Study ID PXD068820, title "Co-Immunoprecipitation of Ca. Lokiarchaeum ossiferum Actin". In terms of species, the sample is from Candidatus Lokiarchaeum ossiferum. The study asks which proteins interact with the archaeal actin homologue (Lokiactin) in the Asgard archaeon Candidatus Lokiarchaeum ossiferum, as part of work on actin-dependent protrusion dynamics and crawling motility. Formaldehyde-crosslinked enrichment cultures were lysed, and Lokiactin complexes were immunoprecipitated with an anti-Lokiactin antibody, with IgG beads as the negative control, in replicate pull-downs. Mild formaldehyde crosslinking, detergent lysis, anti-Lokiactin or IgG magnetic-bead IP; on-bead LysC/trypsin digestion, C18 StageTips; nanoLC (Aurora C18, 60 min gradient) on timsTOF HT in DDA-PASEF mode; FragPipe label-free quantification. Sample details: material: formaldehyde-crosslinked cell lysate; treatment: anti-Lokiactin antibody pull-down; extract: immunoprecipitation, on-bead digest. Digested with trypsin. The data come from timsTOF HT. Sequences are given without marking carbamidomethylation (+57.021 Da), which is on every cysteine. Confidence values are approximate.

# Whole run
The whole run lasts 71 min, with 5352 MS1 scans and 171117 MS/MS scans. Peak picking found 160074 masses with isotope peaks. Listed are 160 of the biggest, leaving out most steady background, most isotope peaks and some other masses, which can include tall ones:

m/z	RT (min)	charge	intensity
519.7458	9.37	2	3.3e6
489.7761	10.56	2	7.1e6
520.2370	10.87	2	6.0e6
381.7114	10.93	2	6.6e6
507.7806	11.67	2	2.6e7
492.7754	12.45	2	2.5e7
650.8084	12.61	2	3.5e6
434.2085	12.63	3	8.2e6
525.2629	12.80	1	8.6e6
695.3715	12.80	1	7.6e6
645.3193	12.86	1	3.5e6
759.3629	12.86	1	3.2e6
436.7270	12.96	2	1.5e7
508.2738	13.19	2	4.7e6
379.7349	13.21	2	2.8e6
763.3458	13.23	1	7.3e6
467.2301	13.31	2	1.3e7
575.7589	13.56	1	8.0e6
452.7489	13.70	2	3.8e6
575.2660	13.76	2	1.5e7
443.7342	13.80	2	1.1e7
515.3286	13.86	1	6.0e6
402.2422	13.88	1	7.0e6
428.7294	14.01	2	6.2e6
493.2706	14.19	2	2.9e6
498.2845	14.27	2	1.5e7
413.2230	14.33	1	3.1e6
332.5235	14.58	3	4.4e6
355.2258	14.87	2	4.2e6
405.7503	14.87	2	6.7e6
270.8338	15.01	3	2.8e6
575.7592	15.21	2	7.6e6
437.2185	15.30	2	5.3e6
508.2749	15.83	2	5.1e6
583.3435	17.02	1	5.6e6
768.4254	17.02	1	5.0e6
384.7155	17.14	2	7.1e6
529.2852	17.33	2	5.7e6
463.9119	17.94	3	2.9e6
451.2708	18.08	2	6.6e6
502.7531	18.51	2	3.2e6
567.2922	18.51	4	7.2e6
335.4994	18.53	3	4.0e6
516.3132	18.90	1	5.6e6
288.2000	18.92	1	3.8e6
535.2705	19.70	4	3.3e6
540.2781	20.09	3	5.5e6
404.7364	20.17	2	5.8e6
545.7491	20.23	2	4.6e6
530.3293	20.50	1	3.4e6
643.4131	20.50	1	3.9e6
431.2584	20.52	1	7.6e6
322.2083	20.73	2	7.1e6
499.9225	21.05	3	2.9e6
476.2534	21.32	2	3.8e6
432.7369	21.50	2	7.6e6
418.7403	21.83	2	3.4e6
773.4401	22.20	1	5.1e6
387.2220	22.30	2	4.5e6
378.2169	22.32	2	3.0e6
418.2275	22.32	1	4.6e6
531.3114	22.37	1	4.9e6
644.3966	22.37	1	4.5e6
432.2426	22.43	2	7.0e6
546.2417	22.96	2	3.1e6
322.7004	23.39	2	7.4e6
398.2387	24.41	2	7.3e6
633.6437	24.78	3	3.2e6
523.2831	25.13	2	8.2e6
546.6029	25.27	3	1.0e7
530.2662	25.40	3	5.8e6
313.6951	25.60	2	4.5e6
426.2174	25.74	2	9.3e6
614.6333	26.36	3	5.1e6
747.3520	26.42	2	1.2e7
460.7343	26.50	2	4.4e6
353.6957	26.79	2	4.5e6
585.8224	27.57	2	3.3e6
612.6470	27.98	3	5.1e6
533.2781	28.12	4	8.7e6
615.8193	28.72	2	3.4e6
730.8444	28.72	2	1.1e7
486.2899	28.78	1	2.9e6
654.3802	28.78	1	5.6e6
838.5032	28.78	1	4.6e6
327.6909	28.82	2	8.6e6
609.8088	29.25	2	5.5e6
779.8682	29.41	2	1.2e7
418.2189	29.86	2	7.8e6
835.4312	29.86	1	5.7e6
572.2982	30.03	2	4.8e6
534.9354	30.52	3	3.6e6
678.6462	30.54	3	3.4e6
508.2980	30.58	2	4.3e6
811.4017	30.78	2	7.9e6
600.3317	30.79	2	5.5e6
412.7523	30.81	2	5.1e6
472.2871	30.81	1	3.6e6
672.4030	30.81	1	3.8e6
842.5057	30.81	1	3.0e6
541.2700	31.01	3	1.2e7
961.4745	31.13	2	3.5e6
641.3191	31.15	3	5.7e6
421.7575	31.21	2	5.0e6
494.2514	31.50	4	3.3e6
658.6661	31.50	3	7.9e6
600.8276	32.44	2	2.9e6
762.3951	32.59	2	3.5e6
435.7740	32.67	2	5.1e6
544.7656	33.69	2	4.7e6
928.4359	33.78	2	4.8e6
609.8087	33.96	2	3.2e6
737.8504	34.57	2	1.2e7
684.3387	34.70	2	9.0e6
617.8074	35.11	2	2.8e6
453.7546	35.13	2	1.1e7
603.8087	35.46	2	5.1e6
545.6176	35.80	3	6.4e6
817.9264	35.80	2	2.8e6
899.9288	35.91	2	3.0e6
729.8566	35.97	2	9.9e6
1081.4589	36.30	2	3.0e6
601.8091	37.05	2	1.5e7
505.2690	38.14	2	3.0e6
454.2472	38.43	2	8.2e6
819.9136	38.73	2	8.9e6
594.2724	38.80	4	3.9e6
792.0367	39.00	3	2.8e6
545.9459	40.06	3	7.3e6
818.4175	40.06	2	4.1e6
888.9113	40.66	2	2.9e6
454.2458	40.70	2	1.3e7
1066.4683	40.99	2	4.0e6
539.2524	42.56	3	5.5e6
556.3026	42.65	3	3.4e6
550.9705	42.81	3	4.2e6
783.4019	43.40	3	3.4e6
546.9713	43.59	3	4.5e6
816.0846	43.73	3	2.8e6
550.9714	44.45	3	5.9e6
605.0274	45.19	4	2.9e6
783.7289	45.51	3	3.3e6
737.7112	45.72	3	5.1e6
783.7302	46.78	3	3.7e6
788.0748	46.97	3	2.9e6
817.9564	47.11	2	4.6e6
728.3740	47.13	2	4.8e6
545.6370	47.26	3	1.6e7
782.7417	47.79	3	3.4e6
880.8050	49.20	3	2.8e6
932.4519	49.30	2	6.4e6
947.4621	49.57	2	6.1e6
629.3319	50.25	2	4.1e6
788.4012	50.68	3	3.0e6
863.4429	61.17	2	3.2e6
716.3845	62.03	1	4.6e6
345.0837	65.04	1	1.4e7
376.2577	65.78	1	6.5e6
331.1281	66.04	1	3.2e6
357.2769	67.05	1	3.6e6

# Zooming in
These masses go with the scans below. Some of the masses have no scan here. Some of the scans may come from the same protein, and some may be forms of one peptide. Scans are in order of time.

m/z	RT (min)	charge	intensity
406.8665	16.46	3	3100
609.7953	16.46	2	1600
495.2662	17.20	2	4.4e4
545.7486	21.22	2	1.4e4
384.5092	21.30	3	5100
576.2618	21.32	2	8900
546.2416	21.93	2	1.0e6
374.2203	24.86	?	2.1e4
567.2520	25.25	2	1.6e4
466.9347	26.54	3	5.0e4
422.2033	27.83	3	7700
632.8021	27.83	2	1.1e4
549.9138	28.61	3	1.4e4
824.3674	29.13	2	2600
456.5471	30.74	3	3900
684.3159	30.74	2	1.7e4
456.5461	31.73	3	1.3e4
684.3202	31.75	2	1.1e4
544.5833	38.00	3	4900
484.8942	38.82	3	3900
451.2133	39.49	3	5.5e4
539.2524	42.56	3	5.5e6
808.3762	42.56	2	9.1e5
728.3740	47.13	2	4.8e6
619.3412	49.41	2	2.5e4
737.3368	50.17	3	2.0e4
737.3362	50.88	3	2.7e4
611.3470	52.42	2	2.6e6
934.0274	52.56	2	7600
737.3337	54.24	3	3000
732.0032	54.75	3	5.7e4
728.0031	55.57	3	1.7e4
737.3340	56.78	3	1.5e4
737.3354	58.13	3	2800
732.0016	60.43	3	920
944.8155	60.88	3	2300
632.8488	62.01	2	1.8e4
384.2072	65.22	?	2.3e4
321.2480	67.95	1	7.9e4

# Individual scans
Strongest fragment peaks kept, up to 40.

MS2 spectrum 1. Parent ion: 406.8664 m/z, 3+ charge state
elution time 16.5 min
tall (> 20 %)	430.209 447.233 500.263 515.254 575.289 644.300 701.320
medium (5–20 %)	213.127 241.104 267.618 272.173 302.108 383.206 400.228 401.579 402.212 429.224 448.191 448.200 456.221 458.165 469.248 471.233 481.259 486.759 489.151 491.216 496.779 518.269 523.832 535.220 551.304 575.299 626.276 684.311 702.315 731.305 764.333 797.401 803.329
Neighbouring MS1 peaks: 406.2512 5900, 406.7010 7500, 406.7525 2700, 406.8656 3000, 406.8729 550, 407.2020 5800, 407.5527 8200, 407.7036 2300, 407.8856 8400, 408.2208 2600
Assignment: KNGFAGEDQPR (prob. 99%)
Marked peaks:
ion	m/z
y2	272.173
y3-17	383.206
y3	400.228
b4-18	429.224
b4-17	430.209
b4	447.233
b5-18	500.263
y4	515.254
b5	518.269
b6	575.289
y5	644.300
y6	701.320

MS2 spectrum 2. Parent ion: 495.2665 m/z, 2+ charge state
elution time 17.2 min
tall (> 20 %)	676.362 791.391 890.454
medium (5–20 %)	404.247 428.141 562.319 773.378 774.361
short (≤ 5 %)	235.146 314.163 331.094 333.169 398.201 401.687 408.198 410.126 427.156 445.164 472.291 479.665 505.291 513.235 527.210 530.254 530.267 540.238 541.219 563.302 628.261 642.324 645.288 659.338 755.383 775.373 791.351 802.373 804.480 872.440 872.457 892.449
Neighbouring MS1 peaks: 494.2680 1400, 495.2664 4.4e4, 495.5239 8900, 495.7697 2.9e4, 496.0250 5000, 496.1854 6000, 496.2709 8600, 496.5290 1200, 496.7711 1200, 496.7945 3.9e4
Assignment: VVDNGTGISK (prob. 99%)
Marked peaks:
ion	m/z
y4	404.247
y5	505.291
y6	562.319
y7-17	659.338
y7	676.362
y8-18	773.378
y8-17	774.361
y8	791.391
y9-18	872.440
y9	890.454

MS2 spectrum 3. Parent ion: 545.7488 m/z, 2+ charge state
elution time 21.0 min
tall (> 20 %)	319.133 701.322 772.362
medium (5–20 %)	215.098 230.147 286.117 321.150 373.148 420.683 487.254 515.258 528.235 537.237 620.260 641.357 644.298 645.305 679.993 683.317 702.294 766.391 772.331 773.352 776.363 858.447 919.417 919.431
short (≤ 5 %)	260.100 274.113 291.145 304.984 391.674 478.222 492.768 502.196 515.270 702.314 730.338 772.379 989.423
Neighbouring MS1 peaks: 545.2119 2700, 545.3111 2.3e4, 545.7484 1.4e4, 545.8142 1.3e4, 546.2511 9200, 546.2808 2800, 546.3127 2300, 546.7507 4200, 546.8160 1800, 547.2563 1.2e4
Against scan 1, this peptide measures about 128.09 Da lighter. The peaks in common include that scan's y4, y5 and y6.
Assignment: NGFAGEDQPR (prob. 99%)
Marked peaks:
ion	m/z
a3	291.145
b4-17	373.148
y4	515.258
p-17^2	537.237
y5	644.298
y6-18	683.317
y6	701.322
y7	772.362
y8	919.431

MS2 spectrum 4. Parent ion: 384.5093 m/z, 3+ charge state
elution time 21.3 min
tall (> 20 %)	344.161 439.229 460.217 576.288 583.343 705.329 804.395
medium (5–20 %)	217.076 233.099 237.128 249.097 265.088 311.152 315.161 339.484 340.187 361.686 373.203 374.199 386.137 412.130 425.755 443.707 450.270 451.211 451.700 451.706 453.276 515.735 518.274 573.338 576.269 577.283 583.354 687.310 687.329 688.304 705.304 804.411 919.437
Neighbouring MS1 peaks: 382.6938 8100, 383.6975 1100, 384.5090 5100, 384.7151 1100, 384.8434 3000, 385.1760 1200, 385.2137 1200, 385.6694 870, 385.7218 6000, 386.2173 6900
Assignment: MTDVEHYTR (prob. 99%)
Marked peaks:
ion	m/z
y5-18^2	344.161
y3	439.229
y7-18^2	451.211
y7-17^2	451.706
y7^2	460.217
y4	576.288
y5-17	688.304
y5	705.329
y6	804.395

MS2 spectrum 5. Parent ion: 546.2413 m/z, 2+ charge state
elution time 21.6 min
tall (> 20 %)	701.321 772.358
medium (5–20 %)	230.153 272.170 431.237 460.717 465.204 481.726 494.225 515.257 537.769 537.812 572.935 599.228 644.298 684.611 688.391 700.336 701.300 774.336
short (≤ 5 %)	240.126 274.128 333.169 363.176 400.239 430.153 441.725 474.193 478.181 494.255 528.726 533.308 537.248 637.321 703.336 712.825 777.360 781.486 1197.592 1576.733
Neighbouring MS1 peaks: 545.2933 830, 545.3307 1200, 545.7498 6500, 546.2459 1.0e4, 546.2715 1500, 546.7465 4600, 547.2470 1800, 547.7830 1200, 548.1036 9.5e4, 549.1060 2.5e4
Compared with scan 3, this peptide measures about 0.99 Da heavier. Shared peaks include that scan's y4, y5, y6 and y7.
Assignment: N[+0.9840]GFAGEDQPR (prob. 95%)
Marked peaks:
ion	m/z
y2	272.170
y4	515.257
y5	644.298
y6	701.321
y7	772.358

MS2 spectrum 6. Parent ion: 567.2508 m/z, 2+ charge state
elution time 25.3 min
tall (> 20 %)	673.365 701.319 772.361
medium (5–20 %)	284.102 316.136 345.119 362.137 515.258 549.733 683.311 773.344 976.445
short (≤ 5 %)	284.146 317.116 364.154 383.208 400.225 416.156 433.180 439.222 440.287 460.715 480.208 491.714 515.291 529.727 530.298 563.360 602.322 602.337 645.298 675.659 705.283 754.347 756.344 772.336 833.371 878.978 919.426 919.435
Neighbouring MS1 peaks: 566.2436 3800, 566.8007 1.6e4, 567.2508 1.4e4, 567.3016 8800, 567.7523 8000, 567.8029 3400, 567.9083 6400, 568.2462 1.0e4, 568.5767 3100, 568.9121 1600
Compared with scan 3, this peptide measures about 43.00 Da heavier. Recurring here: scan 3's y4, y6, y7 and y8.
Assignment: [+43.0058]-NGFAGEDQPR (prob. 80%)
Marked peaks:
ion	m/z
b3-17	345.119
y3-17	383.208
y3	400.225
b4-17	416.156
b4	433.180
y9-17^2	480.208
y4	515.258
y6-18	683.311
y6	701.319
y7-18	754.347
y7	772.361
y8	919.426
y9	976.445

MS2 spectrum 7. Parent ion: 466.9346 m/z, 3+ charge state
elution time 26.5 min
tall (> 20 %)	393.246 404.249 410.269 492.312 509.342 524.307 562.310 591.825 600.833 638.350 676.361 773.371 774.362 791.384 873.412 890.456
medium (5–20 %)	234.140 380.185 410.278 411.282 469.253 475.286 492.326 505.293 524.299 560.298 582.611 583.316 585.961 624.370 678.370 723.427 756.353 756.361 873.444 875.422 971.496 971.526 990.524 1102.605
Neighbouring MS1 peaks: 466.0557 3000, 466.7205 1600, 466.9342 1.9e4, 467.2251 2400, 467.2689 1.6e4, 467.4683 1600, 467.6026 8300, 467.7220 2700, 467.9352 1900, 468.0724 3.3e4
Compared with scan 2, this peptide measures about 409.26 Da heavier. Shared peaks include scan 2's y4, y5, y6, y7, y8 and y9.
Assignment: AKPLVVDNGTGISK (prob. 99%)
Marked peaks:
ion	m/z
b4-17	393.246
y4	404.249
b4	410.278
b5-17	492.312
y5	505.293
b5	509.342
int PLVVD	524.307
y6	562.310
y12-17^2	591.825
int PLVVDN	638.350
y7	676.361
b7	723.427
y8-18	773.371
y8-17	774.362
y8	791.384
y9	890.456
y10-18	971.526
y11	1102.605

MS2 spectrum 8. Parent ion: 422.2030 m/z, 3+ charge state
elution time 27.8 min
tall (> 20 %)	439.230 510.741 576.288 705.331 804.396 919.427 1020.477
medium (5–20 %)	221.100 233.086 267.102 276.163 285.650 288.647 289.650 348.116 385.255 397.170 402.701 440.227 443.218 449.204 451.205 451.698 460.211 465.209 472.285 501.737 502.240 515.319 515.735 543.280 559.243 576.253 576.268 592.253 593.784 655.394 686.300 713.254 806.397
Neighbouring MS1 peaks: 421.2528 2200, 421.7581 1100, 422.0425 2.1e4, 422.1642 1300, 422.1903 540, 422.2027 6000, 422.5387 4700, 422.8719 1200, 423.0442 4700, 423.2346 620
Against scan 4, the neutral mass is about 113.08 Da heavier. The peaks in common include scan 4's y3, y4, y5, y6 and y7^2.
Assignment: IMTDVEHYTR (prob. 99%)
Marked peaks:
ion	m/z
y2	276.163
y4^2	288.647
y6^2	402.701
y3	439.230
y7-18^2	451.205
y7-17^2	451.698
y7^2	460.211
y8-18^2	501.737
y8^2	510.741
y9^2	576.268
y4	576.288
y5	705.331
y6	804.396
y7	919.427
y8	1020.477

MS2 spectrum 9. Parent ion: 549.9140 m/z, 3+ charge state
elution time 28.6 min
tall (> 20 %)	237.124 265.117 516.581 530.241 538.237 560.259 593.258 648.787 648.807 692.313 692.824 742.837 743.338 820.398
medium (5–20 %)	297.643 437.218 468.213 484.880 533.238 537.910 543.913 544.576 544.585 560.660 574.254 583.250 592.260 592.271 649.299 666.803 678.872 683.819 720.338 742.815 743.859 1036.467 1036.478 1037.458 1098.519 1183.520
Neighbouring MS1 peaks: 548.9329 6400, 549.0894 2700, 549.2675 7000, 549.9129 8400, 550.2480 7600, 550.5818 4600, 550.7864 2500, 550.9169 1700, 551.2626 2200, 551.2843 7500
Assignment: YTSIM[+15.9949]TDVEH[+15.9949]YTR (prob. 65%)
Marked peaks:
ion	m/z
a2	237.124
b2	265.117
y7^2	468.213
p-18^3	543.913
y9-64^2	560.259
y9-18^2	583.250
y9^2	592.260
y10^2	648.807
y11^2	692.313
y12^2	742.837
y12^2 M+1	743.338
y6	820.398
y8	1036.467
y9	1183.520

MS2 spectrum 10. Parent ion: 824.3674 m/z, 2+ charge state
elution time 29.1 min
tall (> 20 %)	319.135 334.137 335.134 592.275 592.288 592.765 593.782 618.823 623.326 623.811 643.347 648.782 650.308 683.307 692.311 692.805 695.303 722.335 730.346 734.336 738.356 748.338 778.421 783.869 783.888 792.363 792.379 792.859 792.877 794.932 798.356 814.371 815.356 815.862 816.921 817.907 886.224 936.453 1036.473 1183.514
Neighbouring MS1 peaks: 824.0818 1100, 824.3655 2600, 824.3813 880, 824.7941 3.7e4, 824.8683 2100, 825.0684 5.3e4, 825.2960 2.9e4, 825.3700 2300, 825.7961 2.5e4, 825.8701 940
Assignment: YTSIM[+15.9949]TDVEH[+15.9949]YTR (prob. 35%)
Marked peaks:
ion	m/z
b3-18	334.137
y4	592.288
y11-18^2	683.307
y11^2	692.311
b6-18	695.303
y12-17^2	734.336
p-18^2	815.356
p-17^2	815.862
y8	1036.473
y9	1183.514

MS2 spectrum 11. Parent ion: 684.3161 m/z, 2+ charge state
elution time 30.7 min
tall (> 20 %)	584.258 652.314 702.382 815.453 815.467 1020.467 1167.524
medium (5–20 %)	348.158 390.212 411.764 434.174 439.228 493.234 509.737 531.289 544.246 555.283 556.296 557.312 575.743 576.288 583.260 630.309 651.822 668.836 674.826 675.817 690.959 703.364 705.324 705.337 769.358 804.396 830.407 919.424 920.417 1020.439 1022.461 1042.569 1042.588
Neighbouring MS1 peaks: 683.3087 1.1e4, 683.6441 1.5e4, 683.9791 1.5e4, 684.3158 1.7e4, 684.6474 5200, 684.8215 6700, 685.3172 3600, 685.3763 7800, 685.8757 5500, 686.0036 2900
Relative to scan 8, this peptide measures about 103.03 Da heavier. The peaks in common include that scan's y3, y4, y5, y6, y7 and y8.
Assignment: SIM[+15.9949]TDVEHYTR (prob. 99%)
Marked peaks:
ion	m/z
b3	348.158
y3	439.228
y9-17^2	575.743
y4	576.288
y9^2	584.258
p-64^2	652.314
y5	705.337
y6	804.396
y7	919.424
y8	1020.467

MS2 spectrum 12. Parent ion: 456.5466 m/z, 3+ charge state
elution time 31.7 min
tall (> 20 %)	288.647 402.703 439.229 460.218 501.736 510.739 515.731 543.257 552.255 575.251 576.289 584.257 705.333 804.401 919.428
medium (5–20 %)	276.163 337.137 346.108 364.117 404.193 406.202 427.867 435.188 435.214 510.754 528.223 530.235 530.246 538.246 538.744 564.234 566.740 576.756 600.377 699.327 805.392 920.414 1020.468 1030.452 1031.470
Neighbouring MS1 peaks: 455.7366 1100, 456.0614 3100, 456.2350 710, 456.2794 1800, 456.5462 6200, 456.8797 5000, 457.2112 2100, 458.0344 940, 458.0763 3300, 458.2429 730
The same neutral mass as scan 11, at another charge. Recurring here: scan 11's y3, y4, y5, y6, y7, y8 and y9^2.
Assignment: SIM[+15.9949]TDVEHYTR (prob. 99%)
Marked peaks:
ion	m/z
y2	276.163
y4^2	288.647
int M[+15.9949]TD-18	346.108
int M[+15.9949]TD	364.117
y6^2	402.703
p-64^3	435.214
y3	439.229
y7^2	460.218
y8-18^2	501.736
y8^2	510.739
y9-64^2	552.255
b5	564.234
y9-18^2	575.251
y4	576.289
y9^2	584.257
y5	705.333
y6	804.401
y7	919.428
y8	1020.468

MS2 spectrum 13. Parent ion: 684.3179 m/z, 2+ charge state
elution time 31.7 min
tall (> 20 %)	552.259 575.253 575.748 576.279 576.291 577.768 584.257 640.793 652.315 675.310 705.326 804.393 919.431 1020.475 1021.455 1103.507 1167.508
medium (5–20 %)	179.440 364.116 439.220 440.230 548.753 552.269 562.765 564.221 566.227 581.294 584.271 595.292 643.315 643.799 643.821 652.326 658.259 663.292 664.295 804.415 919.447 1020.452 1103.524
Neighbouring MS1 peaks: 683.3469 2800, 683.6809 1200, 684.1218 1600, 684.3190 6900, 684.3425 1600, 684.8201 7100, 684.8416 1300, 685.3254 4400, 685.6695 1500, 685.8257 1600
The same neutral mass as scan 12, in a different charge state and at about the same time. Recurring here: that scan's y4, y5, y6, y7, y8 and y9^2.
Assignment: SIM[+15.9949]TDVEHYTR (prob. 99%)
Marked peaks:
ion	m/z
int M[+15.9949]TD	364.116
y9-64^2	552.259
y9-18^2	575.253
y9-17^2	575.748
y4	576.291
y9^2	584.257
y10^2	640.793
p-64^2	652.315
b6	663.292
p-18^2	675.310
y5	705.326
y6	804.393
y7	919.431
y8	1020.475
y9-64	1103.507
y9	1167.508

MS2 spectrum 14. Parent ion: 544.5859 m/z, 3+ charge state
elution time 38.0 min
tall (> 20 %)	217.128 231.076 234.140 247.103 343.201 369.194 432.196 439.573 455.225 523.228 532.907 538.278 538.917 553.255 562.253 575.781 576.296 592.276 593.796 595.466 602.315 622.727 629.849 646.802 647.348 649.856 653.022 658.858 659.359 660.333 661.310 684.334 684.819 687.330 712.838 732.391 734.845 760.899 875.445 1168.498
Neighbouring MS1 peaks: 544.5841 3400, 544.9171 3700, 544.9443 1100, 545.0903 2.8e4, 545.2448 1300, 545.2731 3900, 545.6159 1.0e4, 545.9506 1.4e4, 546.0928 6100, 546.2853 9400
Assignment: YTSIM[+15.9949]TDVEHYTR (prob. 40%)
Marked peaks:
ion	m/z
p-17^3	538.917
y4	576.296
y5-18	687.330
y12^2	734.845

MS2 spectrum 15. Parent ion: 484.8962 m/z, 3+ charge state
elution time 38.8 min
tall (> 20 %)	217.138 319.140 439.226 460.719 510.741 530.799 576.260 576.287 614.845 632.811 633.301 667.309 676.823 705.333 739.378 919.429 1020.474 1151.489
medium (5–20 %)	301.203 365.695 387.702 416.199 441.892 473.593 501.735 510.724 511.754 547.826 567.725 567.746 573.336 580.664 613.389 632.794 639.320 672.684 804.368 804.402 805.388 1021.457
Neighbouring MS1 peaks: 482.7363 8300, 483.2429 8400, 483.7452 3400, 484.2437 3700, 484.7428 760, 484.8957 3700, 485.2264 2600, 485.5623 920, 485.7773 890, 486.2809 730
Against scan 8, this peptide measures about 188.08 Da heavier. Shared peaks include that scan's y3, y4, y5, y6, y7, y8, y8^2 and y9^2.
Assignment: TSIMTDVEHYTR (prob. 99%)
Marked peaks:
ion	m/z
y3	439.226
y8-18^2	501.735
y8^2	510.741
y9-17^2	567.746
y9^2	576.260
y4	576.287
y10^2	632.811
y11-18^2	667.309
y5	705.333
y6	804.402
y7	919.429
y8	1020.474

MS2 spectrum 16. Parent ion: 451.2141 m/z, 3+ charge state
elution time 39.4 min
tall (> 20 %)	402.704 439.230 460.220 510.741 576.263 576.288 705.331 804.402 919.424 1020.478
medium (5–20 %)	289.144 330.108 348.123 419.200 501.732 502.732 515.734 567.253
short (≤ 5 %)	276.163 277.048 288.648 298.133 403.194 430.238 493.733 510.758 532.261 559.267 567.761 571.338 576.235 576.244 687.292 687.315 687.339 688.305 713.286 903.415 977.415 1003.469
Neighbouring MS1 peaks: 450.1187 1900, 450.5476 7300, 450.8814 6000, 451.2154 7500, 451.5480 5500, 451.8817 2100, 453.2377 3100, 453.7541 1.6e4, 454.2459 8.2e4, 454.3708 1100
Against scan 11, this peptide measures about 16.00 Da lighter. Shared peaks include that scan's y3, y4, y5, y6, y7 and y8. Shifted by that mass, divided by the ion's charge: scan 11's y9^2 to 576.263.
Assignment: SIMTDVEHYTR (prob. 99%)
Marked peaks:
ion	m/z
y2	276.163
y4^2	288.648
int MTD	348.123
y6^2	402.704
y3	439.230
y7^2	460.220
y8-18^2	501.732
y8^2	510.741
y4-17	559.267
y9-18^2	567.253
y9^2	576.263
y4	576.288
y5-18	687.315
y5-17	688.305
y5	705.331
y6	804.402
y7	919.424
y8	1020.478

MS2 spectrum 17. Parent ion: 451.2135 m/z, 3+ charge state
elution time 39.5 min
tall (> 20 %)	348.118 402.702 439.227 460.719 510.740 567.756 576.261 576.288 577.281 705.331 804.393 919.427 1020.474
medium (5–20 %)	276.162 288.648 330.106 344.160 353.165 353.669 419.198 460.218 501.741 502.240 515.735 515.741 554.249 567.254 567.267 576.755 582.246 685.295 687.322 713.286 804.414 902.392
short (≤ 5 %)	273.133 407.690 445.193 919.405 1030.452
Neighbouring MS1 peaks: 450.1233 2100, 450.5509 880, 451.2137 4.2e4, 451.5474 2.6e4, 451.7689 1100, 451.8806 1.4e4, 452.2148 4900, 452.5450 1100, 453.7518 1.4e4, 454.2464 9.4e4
Same precursor as scan 16 and at about the same time. Recurring here: scan 16's y5, y6, y6^2, y7, y7^2, y8, y8^2 and y9^2.
Assignment: SIMTDVEHYTR (prob. 99%)
Marked peaks:
ion	m/z
y4^2	288.648
y5-18^2	344.160
y5^2	353.165
y6^2	402.702
y3	439.227
int TDVE	445.193
y7^2	460.218
y8^2	510.740
y9-18^2	567.254
y9^2	576.261
y4	576.288
y5-18	687.322
y5	705.331
y6	804.393
y7-17	902.392
y7	919.427
y8	1020.474

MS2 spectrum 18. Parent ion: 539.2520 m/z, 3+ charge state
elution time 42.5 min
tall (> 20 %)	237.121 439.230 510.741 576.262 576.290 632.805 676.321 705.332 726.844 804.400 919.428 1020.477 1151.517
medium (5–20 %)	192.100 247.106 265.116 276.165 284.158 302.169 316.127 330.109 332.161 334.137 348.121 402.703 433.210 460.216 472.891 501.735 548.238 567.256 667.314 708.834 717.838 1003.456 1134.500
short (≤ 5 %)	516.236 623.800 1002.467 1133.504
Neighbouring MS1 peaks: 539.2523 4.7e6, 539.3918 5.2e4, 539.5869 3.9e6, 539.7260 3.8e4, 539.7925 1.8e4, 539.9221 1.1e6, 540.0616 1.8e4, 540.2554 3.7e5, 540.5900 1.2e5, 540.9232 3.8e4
Compared with scan 15, this peptide measures about 163.07 Da heavier. Recurring here: scan 15's y4, y5, y6, y7, y8, y8^2, y9^2 and y10^2.
Assignment: YTSIMTDVEHYTR (prob. 99%)
Marked peaks:
ion	m/z
a2	237.121
b2-18	247.106
b2	265.116
y2	276.165
int TSI	302.169
b3-18	334.137
int MTD	348.121
y6^2	402.703
int TSIM	433.210
y3	439.230
y7^2	460.216
y8-18^2	501.735
y8^2	510.741
y9-18^2	567.256
y9^2	576.262
y4	576.290
y10-18^2	623.800
y10^2	632.805
y11-18^2	667.314
y11^2	676.321
y5	705.332
y12-18^2	717.838
y12^2	726.844
y6	804.400
y7	919.428
y8-18	1002.467
y8-17	1003.456
y8	1020.477
y9-18	1133.504
y9-17	1134.500
y9	1151.517

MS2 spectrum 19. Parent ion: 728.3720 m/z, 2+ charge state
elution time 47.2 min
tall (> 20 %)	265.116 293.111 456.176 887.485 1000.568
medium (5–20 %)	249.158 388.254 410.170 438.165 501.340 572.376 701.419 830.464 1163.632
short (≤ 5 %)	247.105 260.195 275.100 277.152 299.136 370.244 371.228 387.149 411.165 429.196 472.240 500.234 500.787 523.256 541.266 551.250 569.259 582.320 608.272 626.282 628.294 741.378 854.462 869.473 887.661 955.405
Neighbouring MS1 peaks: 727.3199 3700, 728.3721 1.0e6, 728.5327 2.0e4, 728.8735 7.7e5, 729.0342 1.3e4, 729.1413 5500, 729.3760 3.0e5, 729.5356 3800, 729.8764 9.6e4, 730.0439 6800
Assignment: EYYIGEEALQLK (prob. 99%)
Marked peaks:
ion	m/z
int YI-28	249.158
y2	260.195
a2	265.116
b2-18	275.100
int YI	277.152
b2	293.111
y3-18	370.244
y3-17	371.228
int GEEA	387.149
y3	388.254
int IGEE	429.196
b3-18	438.165
b3	456.176
y9^2	500.787
y4	501.340
a4	541.266
b4-18	551.250
b4	569.259
y5	572.376
y10^2	582.320
b5-18	608.272
b5	626.282
y6	701.419
y7	830.464
y8-18	869.473
y8	887.485
b8	955.405
y9	1000.568
y10	1163.632

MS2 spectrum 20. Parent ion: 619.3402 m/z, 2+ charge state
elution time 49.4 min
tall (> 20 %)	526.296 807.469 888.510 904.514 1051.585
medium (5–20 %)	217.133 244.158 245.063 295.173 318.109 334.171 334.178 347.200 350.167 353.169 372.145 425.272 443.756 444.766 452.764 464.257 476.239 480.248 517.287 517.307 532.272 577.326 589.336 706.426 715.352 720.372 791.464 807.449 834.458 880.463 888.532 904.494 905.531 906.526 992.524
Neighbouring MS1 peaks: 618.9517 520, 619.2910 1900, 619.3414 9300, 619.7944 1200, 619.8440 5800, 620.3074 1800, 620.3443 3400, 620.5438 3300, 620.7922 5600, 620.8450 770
Assignment: SVFPTLIGYP[+15.9949]K (prob. 70%)
Marked peaks:
ion	m/z
b3	334.178
y8-18^2	443.756
y8^2	452.764
y4	480.248
y9-18^2	517.287
y9^2	526.296
b5	532.272
y6	706.426
y7	807.469
y8	904.514
y9	1051.585

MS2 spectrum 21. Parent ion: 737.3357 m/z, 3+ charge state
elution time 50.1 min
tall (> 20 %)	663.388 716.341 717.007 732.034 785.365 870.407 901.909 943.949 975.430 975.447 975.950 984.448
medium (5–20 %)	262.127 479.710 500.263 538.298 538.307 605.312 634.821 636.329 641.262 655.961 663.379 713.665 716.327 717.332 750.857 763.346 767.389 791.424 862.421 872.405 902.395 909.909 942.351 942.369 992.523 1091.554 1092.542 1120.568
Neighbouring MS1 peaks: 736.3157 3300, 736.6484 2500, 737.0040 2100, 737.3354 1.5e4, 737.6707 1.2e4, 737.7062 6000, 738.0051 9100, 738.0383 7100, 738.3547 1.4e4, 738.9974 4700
Assignment: LM[+15.9949]FPVEHGVIEDWM[+31.9898]AMEK (prob. 15%); else LM[+15.9949]FPVEHGVIEDWMAM[+31.9898]EK (prob. 10%)
Marked peaks (best match):
ion	m/z
b11^2	634.821
y5	641.262
b13^2	785.365
b7	870.407
y15^2	901.909
b15^2	902.395
y7	942.369
y16^2	975.447

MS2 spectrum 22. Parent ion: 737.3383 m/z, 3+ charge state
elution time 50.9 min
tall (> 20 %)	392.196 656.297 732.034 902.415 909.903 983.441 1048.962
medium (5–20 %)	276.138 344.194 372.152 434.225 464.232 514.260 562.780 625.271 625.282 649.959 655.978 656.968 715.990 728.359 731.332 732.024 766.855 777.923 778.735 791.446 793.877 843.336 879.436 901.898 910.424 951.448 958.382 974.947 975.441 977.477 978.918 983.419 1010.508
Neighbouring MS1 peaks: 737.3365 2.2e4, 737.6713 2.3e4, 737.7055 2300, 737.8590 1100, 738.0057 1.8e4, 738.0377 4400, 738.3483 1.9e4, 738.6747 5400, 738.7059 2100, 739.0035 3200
Assignment: LMFPVEHGVIEDW[+31.9898]MAM[+15.9949]EK (prob. 20%); else LMFPVEHGVIEDW[+31.9898]M[+15.9949]AMEK (prob. 20%)
Marked peaks (best match):
ion	m/z
int FPV	344.194
b3	392.196
y5	625.271
p-18^3	731.332
y6	843.336
y15^2	909.903
y7	958.382
y16^2	983.441
b9	1010.508
y17^2	1048.962

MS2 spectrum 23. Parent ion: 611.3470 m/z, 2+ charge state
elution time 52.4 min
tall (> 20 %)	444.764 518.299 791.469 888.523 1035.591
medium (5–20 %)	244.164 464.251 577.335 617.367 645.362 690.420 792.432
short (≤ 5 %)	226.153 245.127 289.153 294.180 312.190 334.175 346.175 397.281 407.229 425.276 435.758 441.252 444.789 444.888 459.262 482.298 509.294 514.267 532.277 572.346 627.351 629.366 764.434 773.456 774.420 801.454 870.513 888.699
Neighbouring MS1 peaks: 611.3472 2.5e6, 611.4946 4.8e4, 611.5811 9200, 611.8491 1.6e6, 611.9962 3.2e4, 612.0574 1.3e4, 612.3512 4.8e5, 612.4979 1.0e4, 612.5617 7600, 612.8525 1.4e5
Assignment: SVFPTLIGYPK (prob. 99%)
Marked peaks:
ion	m/z
y2-18	226.153
y2	244.164
int FP	245.127
int PTL-18	294.180
int PTL	312.190
b3	334.175
int FPT	346.175
y3	407.229
int PTLI	425.276
y8-18^2	435.758
y8^2	444.764
int FPTL	459.262
y4	464.251
int PTLIG	482.298
y9-18^2	509.294
b5-18	514.267
y9^2	518.299
b5	532.277
y5	577.335
a6	617.367
b6-18	627.351
b6	645.362
y6	690.420
y7-18	773.456
y7	791.469
y8-18	870.513
y8	888.523
y9	1035.591

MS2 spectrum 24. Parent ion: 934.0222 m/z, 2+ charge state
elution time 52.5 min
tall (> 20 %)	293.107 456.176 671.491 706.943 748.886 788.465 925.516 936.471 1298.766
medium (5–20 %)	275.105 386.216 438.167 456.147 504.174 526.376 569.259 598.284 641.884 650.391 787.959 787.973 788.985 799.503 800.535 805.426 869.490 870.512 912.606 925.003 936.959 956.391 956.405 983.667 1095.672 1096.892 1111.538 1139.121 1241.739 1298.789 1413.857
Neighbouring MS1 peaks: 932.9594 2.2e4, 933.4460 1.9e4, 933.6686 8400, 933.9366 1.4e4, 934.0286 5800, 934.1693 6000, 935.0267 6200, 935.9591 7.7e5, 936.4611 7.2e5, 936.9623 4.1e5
Compared with scan 19, the neutral mass is about 411.30 Da heavier. Recurring here: scan 19's b2, b3 and b4. Moved by the same mass, divided by the ion's charge: that scan's y5 to 983.667 (y9 here), y7 to 1241.739 (y11 here), y8 to 1298.766 (y12 here), y10^2 to 787.959 (y14^2 here).
Assignment: EYYIGEEALQLK[+14.0157]GVLK (prob. 75%); else EYYIGEEALQLKGVLK[+14.0157] (prob. 5%)
Marked peaks (best match):
ion	m/z
b2-18	275.105
b2	293.107
b3-18	438.167
b3	456.176
b4	569.259
y14^2	787.959
y15^2	869.490
p-18^2	925.003
y9	983.667
y10-17	1095.672
y11	1241.739
y12	1298.766

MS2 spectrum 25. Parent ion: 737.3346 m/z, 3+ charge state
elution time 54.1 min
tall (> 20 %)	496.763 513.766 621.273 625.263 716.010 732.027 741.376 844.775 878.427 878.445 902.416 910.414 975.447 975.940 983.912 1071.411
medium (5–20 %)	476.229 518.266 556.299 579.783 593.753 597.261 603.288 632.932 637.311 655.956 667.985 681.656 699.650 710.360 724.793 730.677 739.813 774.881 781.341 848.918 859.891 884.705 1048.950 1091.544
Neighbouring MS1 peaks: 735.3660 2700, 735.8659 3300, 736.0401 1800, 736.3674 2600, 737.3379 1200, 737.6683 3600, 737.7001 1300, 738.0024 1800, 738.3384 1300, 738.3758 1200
Assignment: unassigned

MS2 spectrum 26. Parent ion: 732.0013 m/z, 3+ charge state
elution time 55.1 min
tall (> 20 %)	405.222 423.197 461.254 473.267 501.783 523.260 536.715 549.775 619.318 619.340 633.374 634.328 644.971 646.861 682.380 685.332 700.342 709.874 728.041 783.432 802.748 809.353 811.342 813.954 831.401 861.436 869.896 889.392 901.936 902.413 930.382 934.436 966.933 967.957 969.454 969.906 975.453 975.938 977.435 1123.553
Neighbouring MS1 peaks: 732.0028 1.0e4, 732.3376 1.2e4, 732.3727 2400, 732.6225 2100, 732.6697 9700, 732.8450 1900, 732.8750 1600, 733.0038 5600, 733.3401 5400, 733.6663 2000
Assignment: unknown

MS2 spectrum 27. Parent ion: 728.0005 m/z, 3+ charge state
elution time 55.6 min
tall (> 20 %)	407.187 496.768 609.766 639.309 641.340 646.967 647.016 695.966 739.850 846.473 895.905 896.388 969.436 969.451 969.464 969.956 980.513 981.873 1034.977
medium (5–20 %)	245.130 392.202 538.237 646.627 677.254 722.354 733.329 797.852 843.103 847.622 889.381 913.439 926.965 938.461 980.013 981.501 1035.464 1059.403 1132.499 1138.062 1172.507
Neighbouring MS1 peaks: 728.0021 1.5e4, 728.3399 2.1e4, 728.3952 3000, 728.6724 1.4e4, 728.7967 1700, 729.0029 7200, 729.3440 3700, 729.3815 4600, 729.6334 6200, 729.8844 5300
Assignment: LMFPVEHGVIEDW[+3.9949]M[+15.9949]AMEK (prob. 25%); else LMFPVEHGVIEDW[+3.9949]MAM[+15.9949]EK (prob. 15%)
Marked peaks (best match):
ion	m/z
b2	245.130
b3	392.202
y12^2	733.329
y13^2	797.852
y15^2	895.905
y16^2	969.436
y17^2	1034.977
y8	1059.403
y9	1172.507

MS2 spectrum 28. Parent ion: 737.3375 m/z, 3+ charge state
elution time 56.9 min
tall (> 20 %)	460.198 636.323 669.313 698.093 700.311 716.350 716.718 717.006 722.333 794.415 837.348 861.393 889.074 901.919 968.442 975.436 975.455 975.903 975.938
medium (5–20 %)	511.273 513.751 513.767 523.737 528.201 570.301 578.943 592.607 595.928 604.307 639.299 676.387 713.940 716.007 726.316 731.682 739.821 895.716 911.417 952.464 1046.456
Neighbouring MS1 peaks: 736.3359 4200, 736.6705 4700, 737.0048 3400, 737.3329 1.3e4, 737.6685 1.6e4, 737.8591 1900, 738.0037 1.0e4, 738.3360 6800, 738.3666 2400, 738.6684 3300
Assignment: unassigned

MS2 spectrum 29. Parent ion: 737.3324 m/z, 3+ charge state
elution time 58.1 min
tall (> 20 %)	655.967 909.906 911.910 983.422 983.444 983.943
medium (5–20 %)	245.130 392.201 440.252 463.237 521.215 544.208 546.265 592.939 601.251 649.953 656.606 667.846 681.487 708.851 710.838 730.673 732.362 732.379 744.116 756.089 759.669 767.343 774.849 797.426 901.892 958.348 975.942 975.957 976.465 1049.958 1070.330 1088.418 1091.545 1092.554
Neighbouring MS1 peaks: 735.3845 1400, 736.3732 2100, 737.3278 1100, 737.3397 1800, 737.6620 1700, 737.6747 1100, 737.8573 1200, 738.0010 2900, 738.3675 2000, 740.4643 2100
Assignment: no reliable match

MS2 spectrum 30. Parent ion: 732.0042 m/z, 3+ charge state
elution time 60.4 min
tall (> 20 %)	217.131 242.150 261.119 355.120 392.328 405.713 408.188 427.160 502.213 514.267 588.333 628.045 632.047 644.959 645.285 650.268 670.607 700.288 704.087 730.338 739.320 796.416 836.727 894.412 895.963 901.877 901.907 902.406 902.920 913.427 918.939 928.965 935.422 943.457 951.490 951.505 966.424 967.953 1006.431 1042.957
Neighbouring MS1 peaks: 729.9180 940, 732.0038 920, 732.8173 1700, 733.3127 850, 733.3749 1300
Assignment: no reliable match

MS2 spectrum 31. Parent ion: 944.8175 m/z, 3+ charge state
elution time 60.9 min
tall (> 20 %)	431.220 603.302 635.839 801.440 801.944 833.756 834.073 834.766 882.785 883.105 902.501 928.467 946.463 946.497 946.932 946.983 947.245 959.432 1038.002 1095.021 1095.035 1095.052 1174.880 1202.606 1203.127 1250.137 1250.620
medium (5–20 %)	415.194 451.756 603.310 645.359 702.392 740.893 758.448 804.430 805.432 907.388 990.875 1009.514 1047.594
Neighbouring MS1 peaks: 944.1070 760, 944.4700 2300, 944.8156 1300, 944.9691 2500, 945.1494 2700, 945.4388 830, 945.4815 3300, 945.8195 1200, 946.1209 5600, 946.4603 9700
Assignment: unknown

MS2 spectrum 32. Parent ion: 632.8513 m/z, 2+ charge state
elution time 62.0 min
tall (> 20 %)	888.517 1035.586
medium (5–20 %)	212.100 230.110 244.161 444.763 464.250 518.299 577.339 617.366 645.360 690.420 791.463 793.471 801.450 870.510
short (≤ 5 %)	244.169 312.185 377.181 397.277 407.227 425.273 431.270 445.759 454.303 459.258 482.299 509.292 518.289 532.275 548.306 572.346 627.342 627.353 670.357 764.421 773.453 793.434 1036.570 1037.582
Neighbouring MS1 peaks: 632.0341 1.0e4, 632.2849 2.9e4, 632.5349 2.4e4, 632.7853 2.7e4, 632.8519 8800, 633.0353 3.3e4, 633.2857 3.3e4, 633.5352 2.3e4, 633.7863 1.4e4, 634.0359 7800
Relative to scan 23, this peptide measures about 43.01 Da heavier. Shared peaks include that scan's y4, y5, y6, y7, y8, y8^2, y9 and y9^2. Moved by the same mass: scan 23's b3 to 377.181.
Assignment: [+43.0058]-SVFPTLIGYPK (prob. 85%)
Marked peaks:
ion	m/z
b2-18	212.100
b2	230.110
y2	244.169
b3	377.181
y3	407.227
int PTLI	425.273
y8^2	444.763
int FPTL	459.258
y4	464.250
int PTLIG	482.299
y9-18^2	509.292
y9^2	518.299
y5	577.339
int PTLIGY	645.360
b6-18	670.357
y6	690.420
y7-18	773.453
y7	791.463
b7	801.450
y8-18	870.510
y8	888.517
y9	1035.586

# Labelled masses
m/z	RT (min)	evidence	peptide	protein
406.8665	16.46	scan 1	KNGFAGEDQPR	Actin, cytoplasmic 2 (A0ABY6HUK8)
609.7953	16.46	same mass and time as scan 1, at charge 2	KNGFAGEDQPR	Actin, cytoplasmic 2 (A0ABY6HUK8)
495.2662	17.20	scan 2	VVDNGTGISK	Actin, cytoplasmic 2 (A0ABY6HUK8)
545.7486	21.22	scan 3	NGFAGEDQPR	Actin, cytoplasmic 2 (A0ABY6HUK8)
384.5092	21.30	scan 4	MTDVEHYTR	Actin, cytoplasmic 2 (A0ABY6HUK8)
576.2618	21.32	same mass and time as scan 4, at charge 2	MTDVEHYTR	Actin, cytoplasmic 2 (A0ABY6HUK8)
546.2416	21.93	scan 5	N[+0.9840]GFAGEDQPR	Actin, cytoplasmic 2 (A0ABY6HUK8)
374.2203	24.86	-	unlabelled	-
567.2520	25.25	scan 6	[+43.0058]-NGFAGEDQPR (uncertain)	Actin, cytoplasmic 2 (A0ABY6HUK8), if the peptide is right
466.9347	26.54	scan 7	AKPLVVDNGTGISK	Actin, cytoplasmic 2 (A0ABY6HUK8)
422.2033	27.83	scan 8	IMTDVEHYTR	Actin, cytoplasmic 2 (A0ABY6HUK8)
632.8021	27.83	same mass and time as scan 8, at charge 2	IMTDVEHYTR	Actin, cytoplasmic 2 (A0ABY6HUK8)
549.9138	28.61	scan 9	YTSIM[+15.9949]TDVEH[+15.9949]YTR (uncertain)	Actin, cytoplasmic 2 (A0ABY6HUK8), if the peptide is right
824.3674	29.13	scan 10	YTSIM[+15.9949]TDVEH[+15.9949]YTR (only a guess)	Actin, cytoplasmic 2 (A0ABY6HUK8), if the peptide is right
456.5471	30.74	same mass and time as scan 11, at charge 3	SIM[+15.9949]TDVEHYTR	Actin, cytoplasmic 2 (A0ABY6HUK8)
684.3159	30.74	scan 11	SIM[+15.9949]TDVEHYTR	Actin, cytoplasmic 2 (A0ABY6HUK8)
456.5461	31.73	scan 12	SIM[+15.9949]TDVEHYTR	Actin, cytoplasmic 2 (A0ABY6HUK8)
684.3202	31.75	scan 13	SIM[+15.9949]TDVEHYTR	Actin, cytoplasmic 2 (A0ABY6HUK8)
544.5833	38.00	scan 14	YTSIM[+15.9949]TDVEHYTR (only a guess)	Actin, cytoplasmic 2 (A0ABY6HUK8), if the peptide is right
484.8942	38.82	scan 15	TSIMTDVEHYTR	Actin, cytoplasmic 2 (A0ABY6HUK8)
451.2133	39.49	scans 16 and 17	SIMTDVEHYTR	Actin, cytoplasmic 2 (A0ABY6HUK8)
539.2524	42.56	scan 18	YTSIMTDVEHYTR	Actin, cytoplasmic 2 (A0ABY6HUK8)
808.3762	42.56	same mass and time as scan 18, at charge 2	YTSIMTDVEHYTR	Actin, cytoplasmic 2 (A0ABY6HUK8)
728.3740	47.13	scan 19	EYYIGEEALQLK	Actin, cytoplasmic 2 (A0ABY6HUK8)
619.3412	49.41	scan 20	SVFPTLIGYP[+15.9949]K (uncertain)	Actin, cytoplasmic 2 (A0ABY6HUK8), if the peptide is right
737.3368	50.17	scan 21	LM[+15.9949]FPVEHGVIEDWM[+31.9898]AMEK (only a guess)	Actin, cytoplasmic 2 (A0ABY6HUK8), if the peptide is right
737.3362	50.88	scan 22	LMFPVEHGVIEDW[+31.9898]MAM[+15.9949]EK (only a guess)	Actin, cytoplasmic 2 (A0ABY6HUK8), if the peptide is right
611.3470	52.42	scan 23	SVFPTLIGYPK	Actin, cytoplasmic 2 (A0ABY6HUK8)
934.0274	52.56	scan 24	EYYIGEEALQLK[+14.0157]GVLK (uncertain)	Actin, cytoplasmic 2 (A0ABY6HUK8), if the peptide is right
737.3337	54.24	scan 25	unlabelled	-
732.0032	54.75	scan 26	unlabelled	-
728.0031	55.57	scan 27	LMFPVEHGVIEDW[+3.9949]M[+15.9949]AMEK (only a guess)	Actin, cytoplasmic 2 (A0ABY6HUK8), if the peptide is right
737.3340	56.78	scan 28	unlabelled	-
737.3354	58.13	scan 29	unlabelled	-
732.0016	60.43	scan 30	unlabelled	-
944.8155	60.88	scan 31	unlabelled	-
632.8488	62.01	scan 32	[+43.0058]-SVFPTLIGYPK	Actin, cytoplasmic 2 (A0ABY6HUK8)
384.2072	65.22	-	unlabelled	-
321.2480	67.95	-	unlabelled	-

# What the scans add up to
- Scans 1, 2, 3, 4, 5, 7, 8, 11, 12, 13, 15, 16, 17, 18, 19, 23 and 32: 11 peptides of Actin, cytoplasmic 2 (NEF87_003313, A0ABY6HUK8). These scans cover residues 6-65 of its 377 residues. Scans 6, 9, 10, 14, 20, 21, 22, 24 and 27 may belong here too.